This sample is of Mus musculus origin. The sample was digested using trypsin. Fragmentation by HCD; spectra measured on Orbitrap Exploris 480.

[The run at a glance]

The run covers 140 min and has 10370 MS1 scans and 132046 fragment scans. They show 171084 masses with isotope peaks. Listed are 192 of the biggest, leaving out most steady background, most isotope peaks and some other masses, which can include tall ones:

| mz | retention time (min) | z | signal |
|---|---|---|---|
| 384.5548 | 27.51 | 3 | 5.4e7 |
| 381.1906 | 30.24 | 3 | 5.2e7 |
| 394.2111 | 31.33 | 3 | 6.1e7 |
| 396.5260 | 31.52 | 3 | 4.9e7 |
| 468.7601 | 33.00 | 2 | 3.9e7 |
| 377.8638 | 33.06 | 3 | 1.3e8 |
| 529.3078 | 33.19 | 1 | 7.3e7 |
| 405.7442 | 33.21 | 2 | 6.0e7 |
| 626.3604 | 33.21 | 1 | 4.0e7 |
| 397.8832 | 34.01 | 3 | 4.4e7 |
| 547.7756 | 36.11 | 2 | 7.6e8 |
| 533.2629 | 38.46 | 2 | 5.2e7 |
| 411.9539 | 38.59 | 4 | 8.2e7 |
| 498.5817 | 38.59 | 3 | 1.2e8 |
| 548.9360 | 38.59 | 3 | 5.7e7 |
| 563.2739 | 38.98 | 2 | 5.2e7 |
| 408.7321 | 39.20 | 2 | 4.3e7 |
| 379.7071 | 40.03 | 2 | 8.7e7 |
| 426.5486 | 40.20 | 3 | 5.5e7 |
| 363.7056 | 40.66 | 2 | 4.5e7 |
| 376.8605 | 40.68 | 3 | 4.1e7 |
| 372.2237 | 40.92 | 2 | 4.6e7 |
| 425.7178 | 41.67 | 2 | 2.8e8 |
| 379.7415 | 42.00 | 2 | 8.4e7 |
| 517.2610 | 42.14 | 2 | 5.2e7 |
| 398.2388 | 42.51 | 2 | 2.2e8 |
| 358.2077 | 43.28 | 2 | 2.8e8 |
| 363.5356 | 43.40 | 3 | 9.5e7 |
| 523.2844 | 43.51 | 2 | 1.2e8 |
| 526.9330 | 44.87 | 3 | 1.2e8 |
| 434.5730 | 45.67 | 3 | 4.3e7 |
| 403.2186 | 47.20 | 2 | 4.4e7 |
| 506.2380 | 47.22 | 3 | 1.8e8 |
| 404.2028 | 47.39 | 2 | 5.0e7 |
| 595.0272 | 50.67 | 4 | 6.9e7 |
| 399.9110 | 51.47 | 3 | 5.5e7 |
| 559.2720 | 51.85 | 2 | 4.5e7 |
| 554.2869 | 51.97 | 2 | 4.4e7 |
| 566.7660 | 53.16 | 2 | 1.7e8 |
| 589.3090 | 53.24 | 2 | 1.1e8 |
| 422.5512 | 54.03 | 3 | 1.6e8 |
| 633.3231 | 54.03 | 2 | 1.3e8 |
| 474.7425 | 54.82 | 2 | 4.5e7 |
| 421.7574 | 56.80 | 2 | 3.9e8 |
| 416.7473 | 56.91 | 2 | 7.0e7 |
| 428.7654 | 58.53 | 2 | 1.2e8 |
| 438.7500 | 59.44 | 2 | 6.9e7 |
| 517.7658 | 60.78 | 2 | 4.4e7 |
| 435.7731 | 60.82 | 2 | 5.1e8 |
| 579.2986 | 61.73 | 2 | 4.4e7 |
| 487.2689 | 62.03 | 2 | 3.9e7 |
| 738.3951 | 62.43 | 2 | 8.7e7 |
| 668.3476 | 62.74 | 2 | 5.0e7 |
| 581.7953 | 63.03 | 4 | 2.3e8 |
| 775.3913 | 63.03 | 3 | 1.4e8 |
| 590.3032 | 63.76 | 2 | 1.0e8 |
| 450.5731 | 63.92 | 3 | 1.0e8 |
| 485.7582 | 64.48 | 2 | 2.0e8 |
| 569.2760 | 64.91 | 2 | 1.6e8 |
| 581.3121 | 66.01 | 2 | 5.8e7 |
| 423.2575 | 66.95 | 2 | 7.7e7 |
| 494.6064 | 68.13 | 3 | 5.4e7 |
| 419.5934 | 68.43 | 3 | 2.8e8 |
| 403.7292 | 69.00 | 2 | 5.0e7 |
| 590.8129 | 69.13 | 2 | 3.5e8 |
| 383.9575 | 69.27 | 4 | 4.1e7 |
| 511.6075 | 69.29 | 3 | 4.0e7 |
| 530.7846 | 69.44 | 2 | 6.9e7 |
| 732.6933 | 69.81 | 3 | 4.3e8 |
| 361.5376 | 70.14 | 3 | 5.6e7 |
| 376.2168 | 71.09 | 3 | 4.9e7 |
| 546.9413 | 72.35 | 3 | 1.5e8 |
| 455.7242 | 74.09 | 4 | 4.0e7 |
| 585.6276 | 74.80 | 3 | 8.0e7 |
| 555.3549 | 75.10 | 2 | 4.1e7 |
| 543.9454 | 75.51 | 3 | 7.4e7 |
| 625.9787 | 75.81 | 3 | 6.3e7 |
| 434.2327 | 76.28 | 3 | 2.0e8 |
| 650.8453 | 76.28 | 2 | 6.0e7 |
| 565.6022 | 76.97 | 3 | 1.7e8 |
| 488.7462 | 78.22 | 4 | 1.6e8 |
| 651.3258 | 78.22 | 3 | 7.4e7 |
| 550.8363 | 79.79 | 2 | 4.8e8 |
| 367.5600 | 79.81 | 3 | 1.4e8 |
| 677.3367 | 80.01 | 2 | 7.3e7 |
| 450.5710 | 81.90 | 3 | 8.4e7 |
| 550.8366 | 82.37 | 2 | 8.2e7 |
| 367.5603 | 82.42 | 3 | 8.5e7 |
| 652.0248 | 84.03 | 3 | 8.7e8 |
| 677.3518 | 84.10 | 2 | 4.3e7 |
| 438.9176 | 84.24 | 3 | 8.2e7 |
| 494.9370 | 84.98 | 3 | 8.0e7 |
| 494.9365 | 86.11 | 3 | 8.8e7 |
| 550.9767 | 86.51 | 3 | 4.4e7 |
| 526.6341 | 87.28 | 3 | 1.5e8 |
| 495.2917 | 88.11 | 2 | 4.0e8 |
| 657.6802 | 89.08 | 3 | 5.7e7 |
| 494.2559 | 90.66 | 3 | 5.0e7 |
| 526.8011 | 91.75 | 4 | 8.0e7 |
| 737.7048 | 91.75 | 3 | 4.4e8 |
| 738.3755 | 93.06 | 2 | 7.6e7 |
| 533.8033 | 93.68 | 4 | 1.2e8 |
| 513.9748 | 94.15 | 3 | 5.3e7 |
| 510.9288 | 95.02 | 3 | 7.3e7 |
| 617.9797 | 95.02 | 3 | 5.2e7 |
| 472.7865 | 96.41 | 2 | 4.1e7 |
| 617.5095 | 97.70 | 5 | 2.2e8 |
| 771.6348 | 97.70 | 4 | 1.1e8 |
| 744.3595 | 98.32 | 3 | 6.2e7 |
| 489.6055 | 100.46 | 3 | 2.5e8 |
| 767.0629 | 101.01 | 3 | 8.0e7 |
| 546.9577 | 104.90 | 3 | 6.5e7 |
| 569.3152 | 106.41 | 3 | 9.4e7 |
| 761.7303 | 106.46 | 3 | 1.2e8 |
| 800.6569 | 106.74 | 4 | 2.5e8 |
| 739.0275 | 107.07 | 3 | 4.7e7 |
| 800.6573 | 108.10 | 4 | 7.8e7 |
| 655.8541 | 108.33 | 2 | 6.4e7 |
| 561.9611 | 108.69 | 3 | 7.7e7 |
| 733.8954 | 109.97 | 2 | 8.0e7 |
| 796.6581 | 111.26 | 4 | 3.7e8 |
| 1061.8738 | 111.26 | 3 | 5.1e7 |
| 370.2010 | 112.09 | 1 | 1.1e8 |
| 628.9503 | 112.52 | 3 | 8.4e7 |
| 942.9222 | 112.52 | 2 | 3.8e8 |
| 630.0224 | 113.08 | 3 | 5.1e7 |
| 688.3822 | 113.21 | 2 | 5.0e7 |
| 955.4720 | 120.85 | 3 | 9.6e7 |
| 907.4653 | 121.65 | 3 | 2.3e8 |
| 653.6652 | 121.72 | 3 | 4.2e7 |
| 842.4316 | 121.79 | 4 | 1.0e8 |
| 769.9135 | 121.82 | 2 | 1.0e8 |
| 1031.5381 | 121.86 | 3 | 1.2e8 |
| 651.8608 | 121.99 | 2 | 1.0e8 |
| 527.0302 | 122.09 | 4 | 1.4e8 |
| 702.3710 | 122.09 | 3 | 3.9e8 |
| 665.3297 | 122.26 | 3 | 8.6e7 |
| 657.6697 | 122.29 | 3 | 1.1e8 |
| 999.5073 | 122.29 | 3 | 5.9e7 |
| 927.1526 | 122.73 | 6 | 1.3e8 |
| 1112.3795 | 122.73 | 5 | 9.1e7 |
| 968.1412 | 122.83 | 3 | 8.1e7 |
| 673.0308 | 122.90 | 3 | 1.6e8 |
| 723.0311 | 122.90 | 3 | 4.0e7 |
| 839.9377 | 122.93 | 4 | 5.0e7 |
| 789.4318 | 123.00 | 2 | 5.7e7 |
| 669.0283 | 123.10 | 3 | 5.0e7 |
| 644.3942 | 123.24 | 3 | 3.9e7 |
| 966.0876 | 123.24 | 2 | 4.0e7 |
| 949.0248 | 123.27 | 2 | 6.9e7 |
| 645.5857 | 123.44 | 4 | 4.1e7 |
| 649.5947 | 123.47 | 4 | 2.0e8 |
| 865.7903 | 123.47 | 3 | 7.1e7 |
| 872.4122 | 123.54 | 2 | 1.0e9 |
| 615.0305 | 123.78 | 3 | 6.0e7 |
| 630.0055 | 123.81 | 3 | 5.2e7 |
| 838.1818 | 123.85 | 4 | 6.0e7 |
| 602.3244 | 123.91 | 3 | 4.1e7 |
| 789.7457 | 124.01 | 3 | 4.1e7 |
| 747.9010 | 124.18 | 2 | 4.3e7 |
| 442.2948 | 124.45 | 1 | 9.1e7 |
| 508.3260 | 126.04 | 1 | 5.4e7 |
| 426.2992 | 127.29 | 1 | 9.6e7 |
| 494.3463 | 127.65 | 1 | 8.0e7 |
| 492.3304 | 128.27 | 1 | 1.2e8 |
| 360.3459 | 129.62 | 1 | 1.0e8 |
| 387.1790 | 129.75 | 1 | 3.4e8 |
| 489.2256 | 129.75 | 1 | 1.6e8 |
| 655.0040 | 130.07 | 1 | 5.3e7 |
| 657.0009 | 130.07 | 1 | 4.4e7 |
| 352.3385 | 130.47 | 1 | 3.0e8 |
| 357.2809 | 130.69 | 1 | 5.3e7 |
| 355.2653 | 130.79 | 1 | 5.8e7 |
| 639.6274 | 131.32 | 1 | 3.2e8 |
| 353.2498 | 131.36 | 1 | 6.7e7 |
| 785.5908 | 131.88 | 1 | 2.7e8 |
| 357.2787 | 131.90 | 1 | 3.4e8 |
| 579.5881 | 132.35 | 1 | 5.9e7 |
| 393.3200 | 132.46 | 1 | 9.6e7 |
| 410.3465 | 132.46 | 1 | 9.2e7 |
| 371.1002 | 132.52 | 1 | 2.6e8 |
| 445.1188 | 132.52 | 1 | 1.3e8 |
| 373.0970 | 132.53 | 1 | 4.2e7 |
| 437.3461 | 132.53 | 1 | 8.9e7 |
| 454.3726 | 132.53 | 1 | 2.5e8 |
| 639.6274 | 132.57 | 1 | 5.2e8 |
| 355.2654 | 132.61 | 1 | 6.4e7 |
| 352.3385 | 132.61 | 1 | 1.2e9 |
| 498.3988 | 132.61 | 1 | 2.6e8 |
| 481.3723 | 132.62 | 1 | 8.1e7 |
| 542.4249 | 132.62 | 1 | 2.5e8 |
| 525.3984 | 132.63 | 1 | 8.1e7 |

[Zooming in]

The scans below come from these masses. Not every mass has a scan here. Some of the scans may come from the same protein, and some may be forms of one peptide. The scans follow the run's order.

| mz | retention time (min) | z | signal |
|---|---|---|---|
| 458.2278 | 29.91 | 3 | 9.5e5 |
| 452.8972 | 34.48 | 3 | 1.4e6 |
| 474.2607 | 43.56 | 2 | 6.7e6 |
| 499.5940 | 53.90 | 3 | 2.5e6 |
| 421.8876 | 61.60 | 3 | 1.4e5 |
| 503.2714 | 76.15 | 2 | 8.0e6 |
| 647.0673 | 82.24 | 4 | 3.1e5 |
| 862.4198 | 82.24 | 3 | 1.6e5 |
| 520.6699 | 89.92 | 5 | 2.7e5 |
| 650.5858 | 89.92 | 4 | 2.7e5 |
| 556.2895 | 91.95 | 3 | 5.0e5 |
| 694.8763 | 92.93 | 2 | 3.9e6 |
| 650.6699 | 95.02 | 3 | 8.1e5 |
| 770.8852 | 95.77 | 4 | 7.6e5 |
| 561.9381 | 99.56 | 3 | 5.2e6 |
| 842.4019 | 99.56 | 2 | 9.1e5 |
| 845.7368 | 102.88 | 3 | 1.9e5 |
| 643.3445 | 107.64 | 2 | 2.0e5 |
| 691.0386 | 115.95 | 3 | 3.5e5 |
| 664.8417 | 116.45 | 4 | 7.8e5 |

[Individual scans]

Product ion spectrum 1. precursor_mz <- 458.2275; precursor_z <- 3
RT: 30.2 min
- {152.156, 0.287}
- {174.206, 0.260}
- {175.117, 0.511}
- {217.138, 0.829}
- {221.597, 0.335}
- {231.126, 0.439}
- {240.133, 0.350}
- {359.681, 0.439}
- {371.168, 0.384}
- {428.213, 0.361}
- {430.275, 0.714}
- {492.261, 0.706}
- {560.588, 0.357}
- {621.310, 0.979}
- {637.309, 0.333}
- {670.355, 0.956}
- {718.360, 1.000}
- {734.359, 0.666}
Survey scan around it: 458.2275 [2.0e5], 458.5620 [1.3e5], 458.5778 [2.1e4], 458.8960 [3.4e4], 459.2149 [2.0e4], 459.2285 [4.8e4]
Assignments: y1 at 175.117, y6^2+ at 359.681, y7^2+ at 428.213, y4 at 492.261, y5 at 621.310, b5-H2O at 637.309, y6 at 718.360, b6-H2O at 734.359
Interpretation: M[Oxidation]LEKHPEMVSR (prob. 99%)
Source protein: Mast cell carboxypeptidase A (Cpa3, P15089)

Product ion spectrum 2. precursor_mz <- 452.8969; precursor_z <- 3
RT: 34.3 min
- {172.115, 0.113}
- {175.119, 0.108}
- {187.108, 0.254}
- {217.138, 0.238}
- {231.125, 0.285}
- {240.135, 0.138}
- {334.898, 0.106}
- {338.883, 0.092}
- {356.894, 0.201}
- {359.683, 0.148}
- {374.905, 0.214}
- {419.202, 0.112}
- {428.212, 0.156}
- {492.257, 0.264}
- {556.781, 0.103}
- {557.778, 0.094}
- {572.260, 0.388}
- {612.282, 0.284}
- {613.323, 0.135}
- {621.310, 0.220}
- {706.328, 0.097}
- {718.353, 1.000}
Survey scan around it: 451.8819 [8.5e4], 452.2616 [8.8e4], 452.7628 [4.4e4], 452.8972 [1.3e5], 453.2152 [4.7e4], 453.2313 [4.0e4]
Relative to scan 1, the neutral mass is about 15.99 Da lighter. Shared peaks include that scan's y1, y4, y5, y6, y6^2+ and y7^2+.
Assignments: y1 at 175.119, int(VS) at 187.108, a2 at 217.138, y6^2+ at 359.683, y7-H2O^2+ at 419.202, y7^2+ at 428.212, y4 at 492.257, y9^2+ at 556.781, y10^2+ at 613.323, y5 at 621.310, y6 at 718.353
Interpretation: MLEKHPEMVSR (prob. 99%)
Source protein: Mast cell carboxypeptidase A (Cpa3, P15089)

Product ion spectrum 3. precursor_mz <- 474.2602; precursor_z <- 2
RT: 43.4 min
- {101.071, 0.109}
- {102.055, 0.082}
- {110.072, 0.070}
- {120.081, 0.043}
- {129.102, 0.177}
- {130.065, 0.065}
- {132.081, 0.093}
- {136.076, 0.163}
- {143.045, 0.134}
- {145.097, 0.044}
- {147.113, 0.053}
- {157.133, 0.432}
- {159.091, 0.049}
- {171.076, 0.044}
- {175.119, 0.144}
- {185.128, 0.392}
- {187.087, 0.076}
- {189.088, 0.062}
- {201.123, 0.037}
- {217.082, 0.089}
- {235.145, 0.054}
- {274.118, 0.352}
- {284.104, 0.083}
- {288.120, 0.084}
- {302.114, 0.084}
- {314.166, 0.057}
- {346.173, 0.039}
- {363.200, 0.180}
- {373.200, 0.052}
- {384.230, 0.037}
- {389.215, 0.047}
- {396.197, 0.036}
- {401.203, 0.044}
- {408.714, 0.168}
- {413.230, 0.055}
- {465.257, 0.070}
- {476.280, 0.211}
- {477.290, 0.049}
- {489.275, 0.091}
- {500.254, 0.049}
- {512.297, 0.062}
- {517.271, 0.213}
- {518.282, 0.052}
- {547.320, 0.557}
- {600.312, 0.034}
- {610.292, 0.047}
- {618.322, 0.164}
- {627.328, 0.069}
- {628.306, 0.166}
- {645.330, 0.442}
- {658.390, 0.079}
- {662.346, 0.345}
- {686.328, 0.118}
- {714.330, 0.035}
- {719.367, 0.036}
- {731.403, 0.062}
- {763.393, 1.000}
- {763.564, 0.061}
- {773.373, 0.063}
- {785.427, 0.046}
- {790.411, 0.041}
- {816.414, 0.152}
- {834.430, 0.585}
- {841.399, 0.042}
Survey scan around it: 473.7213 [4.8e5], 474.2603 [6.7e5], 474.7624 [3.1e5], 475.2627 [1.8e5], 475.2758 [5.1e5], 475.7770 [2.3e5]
Assignments: a2 at 157.133, int(ST-H2O) at 171.076, y1 at 175.119, b2 at 185.128, int(ST) at 189.088, int(LS) at 201.123, int(TD) at 217.082, int(ATD) at 288.120, y3-NH3 at 346.173, y3 at 363.200, b4 at 401.203, y8-H2O^2+ at 408.714, prec-H2O^2+ at 465.257, y4 at 476.280, y5 at 547.320, y6 at 662.346, y7 at 763.393, y8-H2O at 816.414, y8 at 834.430
Interpretation: IATDALSTR (prob. 99%)
Source protein: Mast cell carboxypeptidase A (Cpa3, P15089)

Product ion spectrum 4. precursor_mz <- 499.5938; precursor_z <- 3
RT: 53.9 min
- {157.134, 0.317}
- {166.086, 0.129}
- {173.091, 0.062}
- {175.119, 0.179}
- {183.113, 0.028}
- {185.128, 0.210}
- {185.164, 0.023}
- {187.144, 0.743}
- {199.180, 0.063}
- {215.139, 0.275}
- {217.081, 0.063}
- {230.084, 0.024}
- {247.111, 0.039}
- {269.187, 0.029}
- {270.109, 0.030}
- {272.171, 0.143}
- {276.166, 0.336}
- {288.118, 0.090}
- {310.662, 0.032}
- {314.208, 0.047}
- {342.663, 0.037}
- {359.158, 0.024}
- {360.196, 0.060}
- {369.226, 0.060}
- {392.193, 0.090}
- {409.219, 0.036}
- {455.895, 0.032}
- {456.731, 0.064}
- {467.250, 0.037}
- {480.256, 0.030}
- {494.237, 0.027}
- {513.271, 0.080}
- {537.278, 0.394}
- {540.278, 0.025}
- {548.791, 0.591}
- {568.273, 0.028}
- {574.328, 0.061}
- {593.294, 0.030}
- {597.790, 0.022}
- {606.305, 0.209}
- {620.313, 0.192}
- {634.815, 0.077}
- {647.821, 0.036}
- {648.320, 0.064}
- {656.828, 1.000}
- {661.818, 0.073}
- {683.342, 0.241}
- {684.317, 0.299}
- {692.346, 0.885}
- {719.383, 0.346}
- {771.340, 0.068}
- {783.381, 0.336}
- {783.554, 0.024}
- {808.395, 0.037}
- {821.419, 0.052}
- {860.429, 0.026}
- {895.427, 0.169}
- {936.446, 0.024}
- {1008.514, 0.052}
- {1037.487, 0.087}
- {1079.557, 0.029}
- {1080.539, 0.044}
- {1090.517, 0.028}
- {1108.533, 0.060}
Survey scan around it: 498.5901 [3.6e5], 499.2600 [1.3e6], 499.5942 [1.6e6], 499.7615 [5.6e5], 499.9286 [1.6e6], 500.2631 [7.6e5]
Assignments: a2 at 157.134, int(AT) at 173.091, y1 at 175.119, b2 at 185.128, int(TD) at 217.081, int(ATD-H2O) at 270.109, y2 at 276.166, int(ATD) at 288.118, int(ATDA) at 359.158, y7^2+ at 456.731, y8^2+ at 513.271, y9-NH3^2+ at 540.278, y9^2+ at 548.791, y4 at 568.273, y10-NH3^2+ at 597.790, y10^2+ at 606.305, y11-H2O^2+ at 647.821, y11-NH3^2+ at 648.320, y11^2+ at 656.828, y12-H2O^2+ at 683.342, y12^2+ at 692.346, y6-NH3 at 808.395, y7-NH3 at 895.427, y8-NH3 at 1008.514, y9-NH3 at 1079.557
Interpretation: IATDALSTRYETR (prob. 99%)
Source protein: Mast cell carboxypeptidase A (Cpa3, P15089)

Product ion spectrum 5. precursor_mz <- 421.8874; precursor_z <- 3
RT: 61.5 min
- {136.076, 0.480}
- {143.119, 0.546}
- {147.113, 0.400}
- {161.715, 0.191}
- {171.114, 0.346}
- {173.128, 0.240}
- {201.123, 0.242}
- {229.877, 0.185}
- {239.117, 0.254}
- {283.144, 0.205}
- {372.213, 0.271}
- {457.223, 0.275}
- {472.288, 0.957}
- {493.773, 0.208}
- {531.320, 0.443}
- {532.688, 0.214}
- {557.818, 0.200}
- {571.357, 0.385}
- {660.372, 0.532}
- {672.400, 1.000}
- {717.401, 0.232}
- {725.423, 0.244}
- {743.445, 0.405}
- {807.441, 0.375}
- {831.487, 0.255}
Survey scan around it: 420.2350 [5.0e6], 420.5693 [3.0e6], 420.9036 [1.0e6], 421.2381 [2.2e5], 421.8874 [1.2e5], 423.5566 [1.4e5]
Assignments: y1 at 147.113, b2 at 239.117, b4 at 457.223, y4 at 531.320, y5 at 660.372, y6 at 807.441
Interpretation: HTFAFELRDK (prob. 99%)
Source protein: Mast cell carboxypeptidase A (Cpa3, P15089)

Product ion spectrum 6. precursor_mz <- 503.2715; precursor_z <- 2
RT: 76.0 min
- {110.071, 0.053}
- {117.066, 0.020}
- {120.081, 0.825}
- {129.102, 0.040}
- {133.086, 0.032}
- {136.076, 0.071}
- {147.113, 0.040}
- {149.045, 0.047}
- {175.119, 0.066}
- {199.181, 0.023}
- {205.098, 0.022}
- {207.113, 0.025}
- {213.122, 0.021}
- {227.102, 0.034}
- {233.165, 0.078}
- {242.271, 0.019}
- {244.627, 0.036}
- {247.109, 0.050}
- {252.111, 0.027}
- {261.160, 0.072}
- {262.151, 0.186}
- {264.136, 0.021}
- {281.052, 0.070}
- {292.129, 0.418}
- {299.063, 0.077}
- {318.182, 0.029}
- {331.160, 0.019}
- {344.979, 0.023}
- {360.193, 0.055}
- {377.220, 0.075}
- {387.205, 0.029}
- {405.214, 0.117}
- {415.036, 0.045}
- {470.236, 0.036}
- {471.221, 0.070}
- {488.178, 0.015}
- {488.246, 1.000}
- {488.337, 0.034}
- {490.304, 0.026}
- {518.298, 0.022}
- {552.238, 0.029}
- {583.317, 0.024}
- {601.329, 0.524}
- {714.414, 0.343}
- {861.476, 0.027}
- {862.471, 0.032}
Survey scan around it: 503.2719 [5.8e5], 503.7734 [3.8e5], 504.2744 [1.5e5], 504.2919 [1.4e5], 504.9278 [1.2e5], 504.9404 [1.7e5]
Assignments: a2 at 117.066, F immonium at 120.081, y1 at 175.119, int(GF) at 205.098, int(PE) at 227.102, int(FL-CO) at 233.165, y4^2+ at 244.627, int(FL) at 261.160, y2 at 262.151, a3 at 264.136, b3 at 292.129, int(GFL) at 318.182, a4 at 377.220, b4-H2O at 387.205, b4 at 405.214, y4-H2O at 470.236, y4-NH3 at 471.221, y4 at 488.246, a5 at 490.304, b5 at 518.298, y5-H2O at 583.317, y5 at 601.329, y6 at 714.414, y7 at 861.476
Interpretation: SGFLLPESR (prob. 99%)
Source protein: Mast cell carboxypeptidase A (Cpa3, P15089)

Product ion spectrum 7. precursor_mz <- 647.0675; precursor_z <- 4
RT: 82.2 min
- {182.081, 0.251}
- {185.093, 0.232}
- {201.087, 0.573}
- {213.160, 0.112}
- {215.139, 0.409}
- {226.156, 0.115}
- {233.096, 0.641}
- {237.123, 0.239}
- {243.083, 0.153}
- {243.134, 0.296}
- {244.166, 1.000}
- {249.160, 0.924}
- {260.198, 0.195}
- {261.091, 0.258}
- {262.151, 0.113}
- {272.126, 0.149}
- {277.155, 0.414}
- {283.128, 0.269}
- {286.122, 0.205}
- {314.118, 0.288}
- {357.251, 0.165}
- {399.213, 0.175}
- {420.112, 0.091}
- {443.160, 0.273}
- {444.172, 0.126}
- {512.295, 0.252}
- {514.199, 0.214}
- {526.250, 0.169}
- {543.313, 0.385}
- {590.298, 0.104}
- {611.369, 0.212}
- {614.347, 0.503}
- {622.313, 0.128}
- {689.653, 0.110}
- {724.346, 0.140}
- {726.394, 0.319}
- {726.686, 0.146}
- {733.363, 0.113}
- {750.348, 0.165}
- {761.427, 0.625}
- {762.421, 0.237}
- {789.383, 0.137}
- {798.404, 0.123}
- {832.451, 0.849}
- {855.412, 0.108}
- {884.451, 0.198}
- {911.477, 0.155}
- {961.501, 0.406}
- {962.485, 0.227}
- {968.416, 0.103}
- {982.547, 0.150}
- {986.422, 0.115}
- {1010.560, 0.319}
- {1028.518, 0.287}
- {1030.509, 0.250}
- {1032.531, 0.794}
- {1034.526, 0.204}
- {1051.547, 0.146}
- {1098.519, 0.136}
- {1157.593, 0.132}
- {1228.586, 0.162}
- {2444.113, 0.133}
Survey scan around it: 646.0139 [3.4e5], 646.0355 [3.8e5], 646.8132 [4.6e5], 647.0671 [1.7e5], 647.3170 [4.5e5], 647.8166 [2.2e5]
Assignments: a2 at 249.160, y2 at 262.151, b2 at 277.155, y3 at 399.213, y4 at 512.295, y5 at 611.369, y20^3+ at 689.653, y6 at 726.394, y8 at 884.451, y10 at 1028.518, y21^2+ at 1098.519, y12 at 1228.586
Interpretation: YLLEGTAETHELAEGSSADVLHSR (prob. 90%)
Source protein: Intermembrane lipid transfer protein VPS13C (Vps13c, Q8BX70)

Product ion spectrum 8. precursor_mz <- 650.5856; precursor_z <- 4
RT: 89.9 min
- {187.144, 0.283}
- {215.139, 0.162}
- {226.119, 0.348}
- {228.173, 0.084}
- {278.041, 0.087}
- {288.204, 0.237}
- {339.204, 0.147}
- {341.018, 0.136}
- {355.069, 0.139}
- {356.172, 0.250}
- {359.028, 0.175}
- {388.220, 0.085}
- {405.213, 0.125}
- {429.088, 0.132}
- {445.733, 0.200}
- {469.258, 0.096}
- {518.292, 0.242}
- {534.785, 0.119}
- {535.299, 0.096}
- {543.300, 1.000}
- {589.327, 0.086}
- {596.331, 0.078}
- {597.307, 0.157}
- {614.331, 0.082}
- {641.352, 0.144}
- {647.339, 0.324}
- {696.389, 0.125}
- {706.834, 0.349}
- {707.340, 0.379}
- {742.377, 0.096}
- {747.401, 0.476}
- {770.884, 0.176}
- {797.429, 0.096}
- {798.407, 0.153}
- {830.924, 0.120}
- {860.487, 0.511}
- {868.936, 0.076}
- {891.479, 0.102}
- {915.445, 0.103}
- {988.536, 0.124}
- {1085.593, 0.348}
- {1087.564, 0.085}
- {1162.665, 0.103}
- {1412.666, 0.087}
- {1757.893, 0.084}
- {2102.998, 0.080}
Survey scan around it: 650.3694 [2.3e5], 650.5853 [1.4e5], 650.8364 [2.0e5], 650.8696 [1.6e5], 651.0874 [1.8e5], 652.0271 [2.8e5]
Assignments: b3 at 356.172, y6^2+ at 388.220, y3 at 405.213, y7^2+ at 445.733, b4 at 469.258, y4 at 518.292, b5 at 597.307, y5 at 647.339, b6 at 696.389, y11^2+ at 706.834, y11^2+ 13C at 707.340, y12^2+ at 770.884, b7 at 797.429, y11 at 1412.666
Interpretation: FAHIQVTYVKPYFDDKELTER (prob. 99%)
Source protein: Dedicator of cytokinesis protein 11 (Dock11, A2AF47)
Probably mixed in: TLPQLSAVSDIR (2+, m/z 650.37): b2 at 215.139, y2 at 288.204, y5 at 589.327, y7 at 747.401, y8 at 860.487, y9 at 988.536, y10 at 1085.593

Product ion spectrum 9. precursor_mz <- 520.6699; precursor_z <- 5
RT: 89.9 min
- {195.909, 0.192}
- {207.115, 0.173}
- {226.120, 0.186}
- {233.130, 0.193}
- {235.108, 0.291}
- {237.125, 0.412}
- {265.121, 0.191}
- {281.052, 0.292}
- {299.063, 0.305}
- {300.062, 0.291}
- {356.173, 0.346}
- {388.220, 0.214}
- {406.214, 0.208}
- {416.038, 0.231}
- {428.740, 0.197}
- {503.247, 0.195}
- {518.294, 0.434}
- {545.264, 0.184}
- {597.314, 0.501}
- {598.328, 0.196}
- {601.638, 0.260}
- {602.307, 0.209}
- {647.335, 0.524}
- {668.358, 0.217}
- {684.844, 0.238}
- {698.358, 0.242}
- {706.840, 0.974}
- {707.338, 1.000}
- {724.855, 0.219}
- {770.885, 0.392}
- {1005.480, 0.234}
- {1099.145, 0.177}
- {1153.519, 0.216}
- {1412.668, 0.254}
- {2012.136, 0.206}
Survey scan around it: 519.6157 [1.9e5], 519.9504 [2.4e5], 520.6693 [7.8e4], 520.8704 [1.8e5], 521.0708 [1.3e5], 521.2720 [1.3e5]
Same neutral mass as scan 8, at another charge and at about the same time. Shared peaks include scan 8's b3, b5, y4, y5, y6^2+, y11, y11^2+ and y12^2+.
Assignments: b3 at 356.173, y6^2+ at 388.220, y8^2+ at 503.247, y4 at 518.294, b5 at 597.314, y14^3+ at 601.638, y5 at 647.335, y11^2+ at 706.840, y11^2+ 13C at 707.338, y12^2+ at 770.885, y8 at 1005.480, y11 at 1412.668
Interpretation: FAHIQVTYVKPYFDDKELTER (prob. 90%)
Source protein: Dedicator of cytokinesis protein 11 (Dock11, A2AF47)

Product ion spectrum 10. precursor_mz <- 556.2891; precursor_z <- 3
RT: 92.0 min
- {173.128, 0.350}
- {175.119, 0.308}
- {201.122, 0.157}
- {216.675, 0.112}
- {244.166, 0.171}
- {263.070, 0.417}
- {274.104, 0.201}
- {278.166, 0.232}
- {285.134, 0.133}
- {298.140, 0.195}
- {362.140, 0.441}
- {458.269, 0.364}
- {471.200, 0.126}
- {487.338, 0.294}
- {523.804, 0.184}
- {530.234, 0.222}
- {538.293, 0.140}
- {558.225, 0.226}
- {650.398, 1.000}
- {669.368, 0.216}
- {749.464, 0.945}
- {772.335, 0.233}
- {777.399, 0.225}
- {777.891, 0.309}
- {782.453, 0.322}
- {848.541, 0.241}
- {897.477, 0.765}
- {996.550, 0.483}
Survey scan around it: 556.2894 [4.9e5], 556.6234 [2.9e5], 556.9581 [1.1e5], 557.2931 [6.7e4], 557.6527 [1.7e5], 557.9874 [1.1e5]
Assignments: a2 at 173.128, y1 at 175.119, b2 at 201.122, a3 at 244.166, int(SAD) at 274.104, y5^2+ at 278.166, int(FH) at 285.134, y4 at 458.269, int(ADFH) at 471.200, y5-NH3 at 538.293, y6 at 669.368, y14^2+ at 777.399, y7 at 782.453, y8 at 897.477, y9 at 996.550
Interpretation: ISADFHVDLNPPSVR (prob. 99%)
Source protein: Dedicator of cytokinesis protein 11 (Dock11, A2AF47)

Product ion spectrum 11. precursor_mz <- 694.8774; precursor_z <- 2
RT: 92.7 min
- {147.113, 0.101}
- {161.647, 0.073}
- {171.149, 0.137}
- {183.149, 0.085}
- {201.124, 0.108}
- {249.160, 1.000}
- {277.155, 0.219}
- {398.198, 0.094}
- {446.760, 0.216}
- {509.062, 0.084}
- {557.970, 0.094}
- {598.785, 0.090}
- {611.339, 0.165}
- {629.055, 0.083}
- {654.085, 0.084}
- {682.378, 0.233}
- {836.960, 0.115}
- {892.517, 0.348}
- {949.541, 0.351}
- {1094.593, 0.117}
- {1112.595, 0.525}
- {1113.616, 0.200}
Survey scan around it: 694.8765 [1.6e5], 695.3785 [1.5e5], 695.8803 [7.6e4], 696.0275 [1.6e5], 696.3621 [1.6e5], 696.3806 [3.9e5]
Assignments: y1 at 147.113, a2 at 249.160, b2 at 277.155, y8^2+ at 446.760, y5 at 611.339, y6 at 682.378, y8 at 892.517, y9 at 949.541, y10-H2O at 1094.593, y10 at 1112.595
Interpretation: YIYGPIASTIYK (prob. 99%)
Source protein: Mast cell carboxypeptidase A (Cpa3, P15089)

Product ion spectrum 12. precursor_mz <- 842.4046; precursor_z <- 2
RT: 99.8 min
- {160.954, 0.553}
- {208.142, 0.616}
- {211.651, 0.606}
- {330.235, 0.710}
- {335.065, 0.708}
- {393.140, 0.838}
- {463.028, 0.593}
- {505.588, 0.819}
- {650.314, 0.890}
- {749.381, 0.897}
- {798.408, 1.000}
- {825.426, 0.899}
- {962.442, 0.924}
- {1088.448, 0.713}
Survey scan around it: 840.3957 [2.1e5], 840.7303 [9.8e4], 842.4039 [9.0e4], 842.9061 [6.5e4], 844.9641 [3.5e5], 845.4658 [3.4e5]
Assignments: b3 at 393.140, y5 at 650.314, y6 at 749.381
Interpretation: YNDWDKIVSWTEK (prob. 90%)
Source protein: Mast cell carboxypeptidase A (Cpa3, P15089)

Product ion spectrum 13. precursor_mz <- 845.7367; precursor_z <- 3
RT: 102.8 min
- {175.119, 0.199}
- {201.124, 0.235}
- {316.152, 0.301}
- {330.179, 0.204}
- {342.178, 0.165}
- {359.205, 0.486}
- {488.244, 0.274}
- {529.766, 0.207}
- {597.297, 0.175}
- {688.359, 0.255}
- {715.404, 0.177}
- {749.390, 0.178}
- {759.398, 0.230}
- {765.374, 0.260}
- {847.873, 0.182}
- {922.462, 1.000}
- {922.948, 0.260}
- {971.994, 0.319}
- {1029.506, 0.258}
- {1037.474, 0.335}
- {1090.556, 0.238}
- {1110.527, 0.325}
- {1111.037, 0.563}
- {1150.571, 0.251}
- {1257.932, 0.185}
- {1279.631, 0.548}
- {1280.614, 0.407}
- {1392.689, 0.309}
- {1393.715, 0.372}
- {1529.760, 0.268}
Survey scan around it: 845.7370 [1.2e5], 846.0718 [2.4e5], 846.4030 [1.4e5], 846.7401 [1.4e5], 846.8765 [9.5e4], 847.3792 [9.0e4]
Assignments: y1 at 175.119, int(SL) at 201.124, b3 at 316.152, y3-NH3 at 342.178, y3 at 359.205, y4 at 488.244, y6 at 688.359, y7 at 759.398, y13^2+ at 765.374, y8 at 922.462, y9 at 1037.474, y20^2+ at 1110.527, y20^2+ 13C at 1111.037, y10 at 1150.571, y11 at 1279.631, y12 at 1392.689, y13 at 1529.760
Interpretation: SDIYDVGAGQHLELDYASLEPSR (prob. 99%)
Source protein: Intermembrane lipid transfer protein VPS13C (Vps13c, Q8BX70)

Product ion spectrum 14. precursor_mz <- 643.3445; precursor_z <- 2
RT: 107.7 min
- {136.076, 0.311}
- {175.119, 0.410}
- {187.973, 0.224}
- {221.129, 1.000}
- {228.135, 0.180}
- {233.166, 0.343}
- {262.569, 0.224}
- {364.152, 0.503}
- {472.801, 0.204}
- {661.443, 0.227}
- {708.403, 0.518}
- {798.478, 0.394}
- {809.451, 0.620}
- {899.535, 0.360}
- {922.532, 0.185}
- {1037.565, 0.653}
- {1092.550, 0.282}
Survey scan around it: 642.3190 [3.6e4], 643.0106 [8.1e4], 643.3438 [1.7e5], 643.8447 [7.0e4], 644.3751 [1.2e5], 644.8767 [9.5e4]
Assignments: Y immonium at 136.076, y1 at 175.119, a2 at 221.129, b3 at 364.152, y6 at 708.403, y7 at 809.451, y8 at 922.532, y9 at 1037.565
Interpretation: TFDLTAVSYLR (prob. 99%)
Source protein: Intermembrane lipid transfer protein VPS13C (Vps13c, Q8BX70)

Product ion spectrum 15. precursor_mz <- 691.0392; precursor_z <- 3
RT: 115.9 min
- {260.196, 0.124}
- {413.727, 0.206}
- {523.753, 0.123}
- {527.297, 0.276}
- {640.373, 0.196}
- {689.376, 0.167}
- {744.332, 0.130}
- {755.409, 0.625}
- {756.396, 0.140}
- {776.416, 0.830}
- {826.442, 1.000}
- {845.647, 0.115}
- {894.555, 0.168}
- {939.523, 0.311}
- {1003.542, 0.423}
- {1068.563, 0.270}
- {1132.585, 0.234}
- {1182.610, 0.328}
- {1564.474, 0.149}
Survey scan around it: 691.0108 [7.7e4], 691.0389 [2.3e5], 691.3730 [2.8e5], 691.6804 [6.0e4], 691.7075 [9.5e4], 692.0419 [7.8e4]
Assignments: b8^2+ at 413.727, b5 at 527.297, b6 at 640.373, y6 at 689.376, b7 at 755.409, y7 at 776.416, b8 at 826.442, b9 at 939.523, y9 at 1003.542, b10 at 1068.563, y10 at 1132.585, b11 at 1182.610
Interpretation: ARDAILDALENLSGDELKK (prob. 99%)
Source protein: Apoptosis-associated speck-like protein containing a CARD (Pycard, Q9EPB4)

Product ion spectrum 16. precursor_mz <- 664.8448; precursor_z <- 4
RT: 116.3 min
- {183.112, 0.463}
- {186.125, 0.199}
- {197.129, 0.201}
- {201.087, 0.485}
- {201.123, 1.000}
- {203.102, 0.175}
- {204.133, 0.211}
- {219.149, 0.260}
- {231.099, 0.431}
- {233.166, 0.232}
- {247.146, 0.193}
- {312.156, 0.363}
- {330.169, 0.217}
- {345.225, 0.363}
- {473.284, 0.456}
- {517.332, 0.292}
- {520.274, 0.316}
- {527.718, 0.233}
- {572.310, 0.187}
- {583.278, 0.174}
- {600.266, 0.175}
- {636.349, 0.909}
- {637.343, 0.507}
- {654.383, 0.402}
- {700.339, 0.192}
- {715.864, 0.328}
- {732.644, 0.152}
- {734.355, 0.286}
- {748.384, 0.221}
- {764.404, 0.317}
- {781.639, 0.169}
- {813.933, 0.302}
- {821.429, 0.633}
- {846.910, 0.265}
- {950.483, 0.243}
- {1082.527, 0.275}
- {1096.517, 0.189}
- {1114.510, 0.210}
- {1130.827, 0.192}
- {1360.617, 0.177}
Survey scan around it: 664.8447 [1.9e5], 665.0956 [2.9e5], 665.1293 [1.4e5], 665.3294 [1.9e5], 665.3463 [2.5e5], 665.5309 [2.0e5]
Assignments: b2-H2O at 183.112, b2 at 201.123, int(TE-CO) at 203.102, int(TE) at 231.099, b3-H2O at 312.156, b3 at 330.169, y3 at 345.225, y4 at 473.284, b6-H2O at 583.278, y5 at 636.349, b7 at 700.339, y6 at 764.404, y7 at 821.429, y8 at 950.483
Interpretation: VTEVDGVLDALHGSVLTEGQYQAVR (prob. 90%)
Source protein: Apoptosis-associated speck-like protein containing a CARD (Pycard, Q9EPB4)

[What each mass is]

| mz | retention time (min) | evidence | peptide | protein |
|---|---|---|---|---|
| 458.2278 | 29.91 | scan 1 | M[Oxidation]LEKHPEMVSR | Cpa3 |
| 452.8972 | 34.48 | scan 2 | MLEKHPEMVSR | Cpa3 |
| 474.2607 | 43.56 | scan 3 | IATDALSTR | Cpa3 |
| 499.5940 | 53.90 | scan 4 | IATDALSTRYETR | Cpa3 |
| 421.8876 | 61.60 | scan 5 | HTFAFELRDK | Cpa3 |
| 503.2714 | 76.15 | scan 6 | SGFLLPESR | Cpa3 |
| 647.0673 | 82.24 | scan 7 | YLLEGTAETHELAEGSSADVLHSR | Vps13c |
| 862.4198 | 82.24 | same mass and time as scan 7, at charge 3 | YLLEGTAETHELAEGSSADVLHSR | Vps13c |
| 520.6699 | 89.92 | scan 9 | FAHIQVTYVKPYFDDKELTER | Dock11 |
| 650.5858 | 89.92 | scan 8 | FAHIQVTYVKPYFDDKELTER | Dock11 |
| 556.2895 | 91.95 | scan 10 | ISADFHVDLNPPSVR | Dock11 |
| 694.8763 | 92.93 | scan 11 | YIYGPIASTIYK | Cpa3 |
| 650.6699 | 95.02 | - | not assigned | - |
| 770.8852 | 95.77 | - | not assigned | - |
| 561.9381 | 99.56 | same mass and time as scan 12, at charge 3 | YNDWDKIVSWTEK | Cpa3 |
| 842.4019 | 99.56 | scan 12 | YNDWDKIVSWTEK | Cpa3 |
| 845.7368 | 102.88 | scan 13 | SDIYDVGAGQHLELDYASLEPSR | Vps13c |
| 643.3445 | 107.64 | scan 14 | TFDLTAVSYLR | Vps13c |
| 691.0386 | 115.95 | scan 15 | ARDAILDALENLSGDELKK | Pycard |
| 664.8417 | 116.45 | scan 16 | VTEVDGVLDALHGSVLTEGQYQAVR | Pycard |

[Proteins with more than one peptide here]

- Scans 1, 2, 3, 4, 5, 6, 11 and 12: 7 peptides of Mast cell carboxypeptidase A (Cpa3, P15089). These scans cover residues 119-142, 333-357, 373-382 and 385-393 of its 417 residues.
- Scans 7, 13 and 14: 3 peptides of Intermembrane lipid transfer protein VPS13C (Vps13c, Q8BX70). These scans cover residues 949-959, 2446-2468 and 2677-2700 of its 3748 residues.
- Scans 8, 9 and 10: 2 peptides of Dedicator of cytokinesis protein 11 (Dock11, A2AF47). These scans cover residues 411-425 and 1830-1850 of its 2073 residues.
- Scans 15 and 16: 2 peptides of Apoptosis-associated speck-like protein containing a CARD (Pycard, Q9EPB4). These scans cover residues 4-22 and 124-148 of its 193 residues.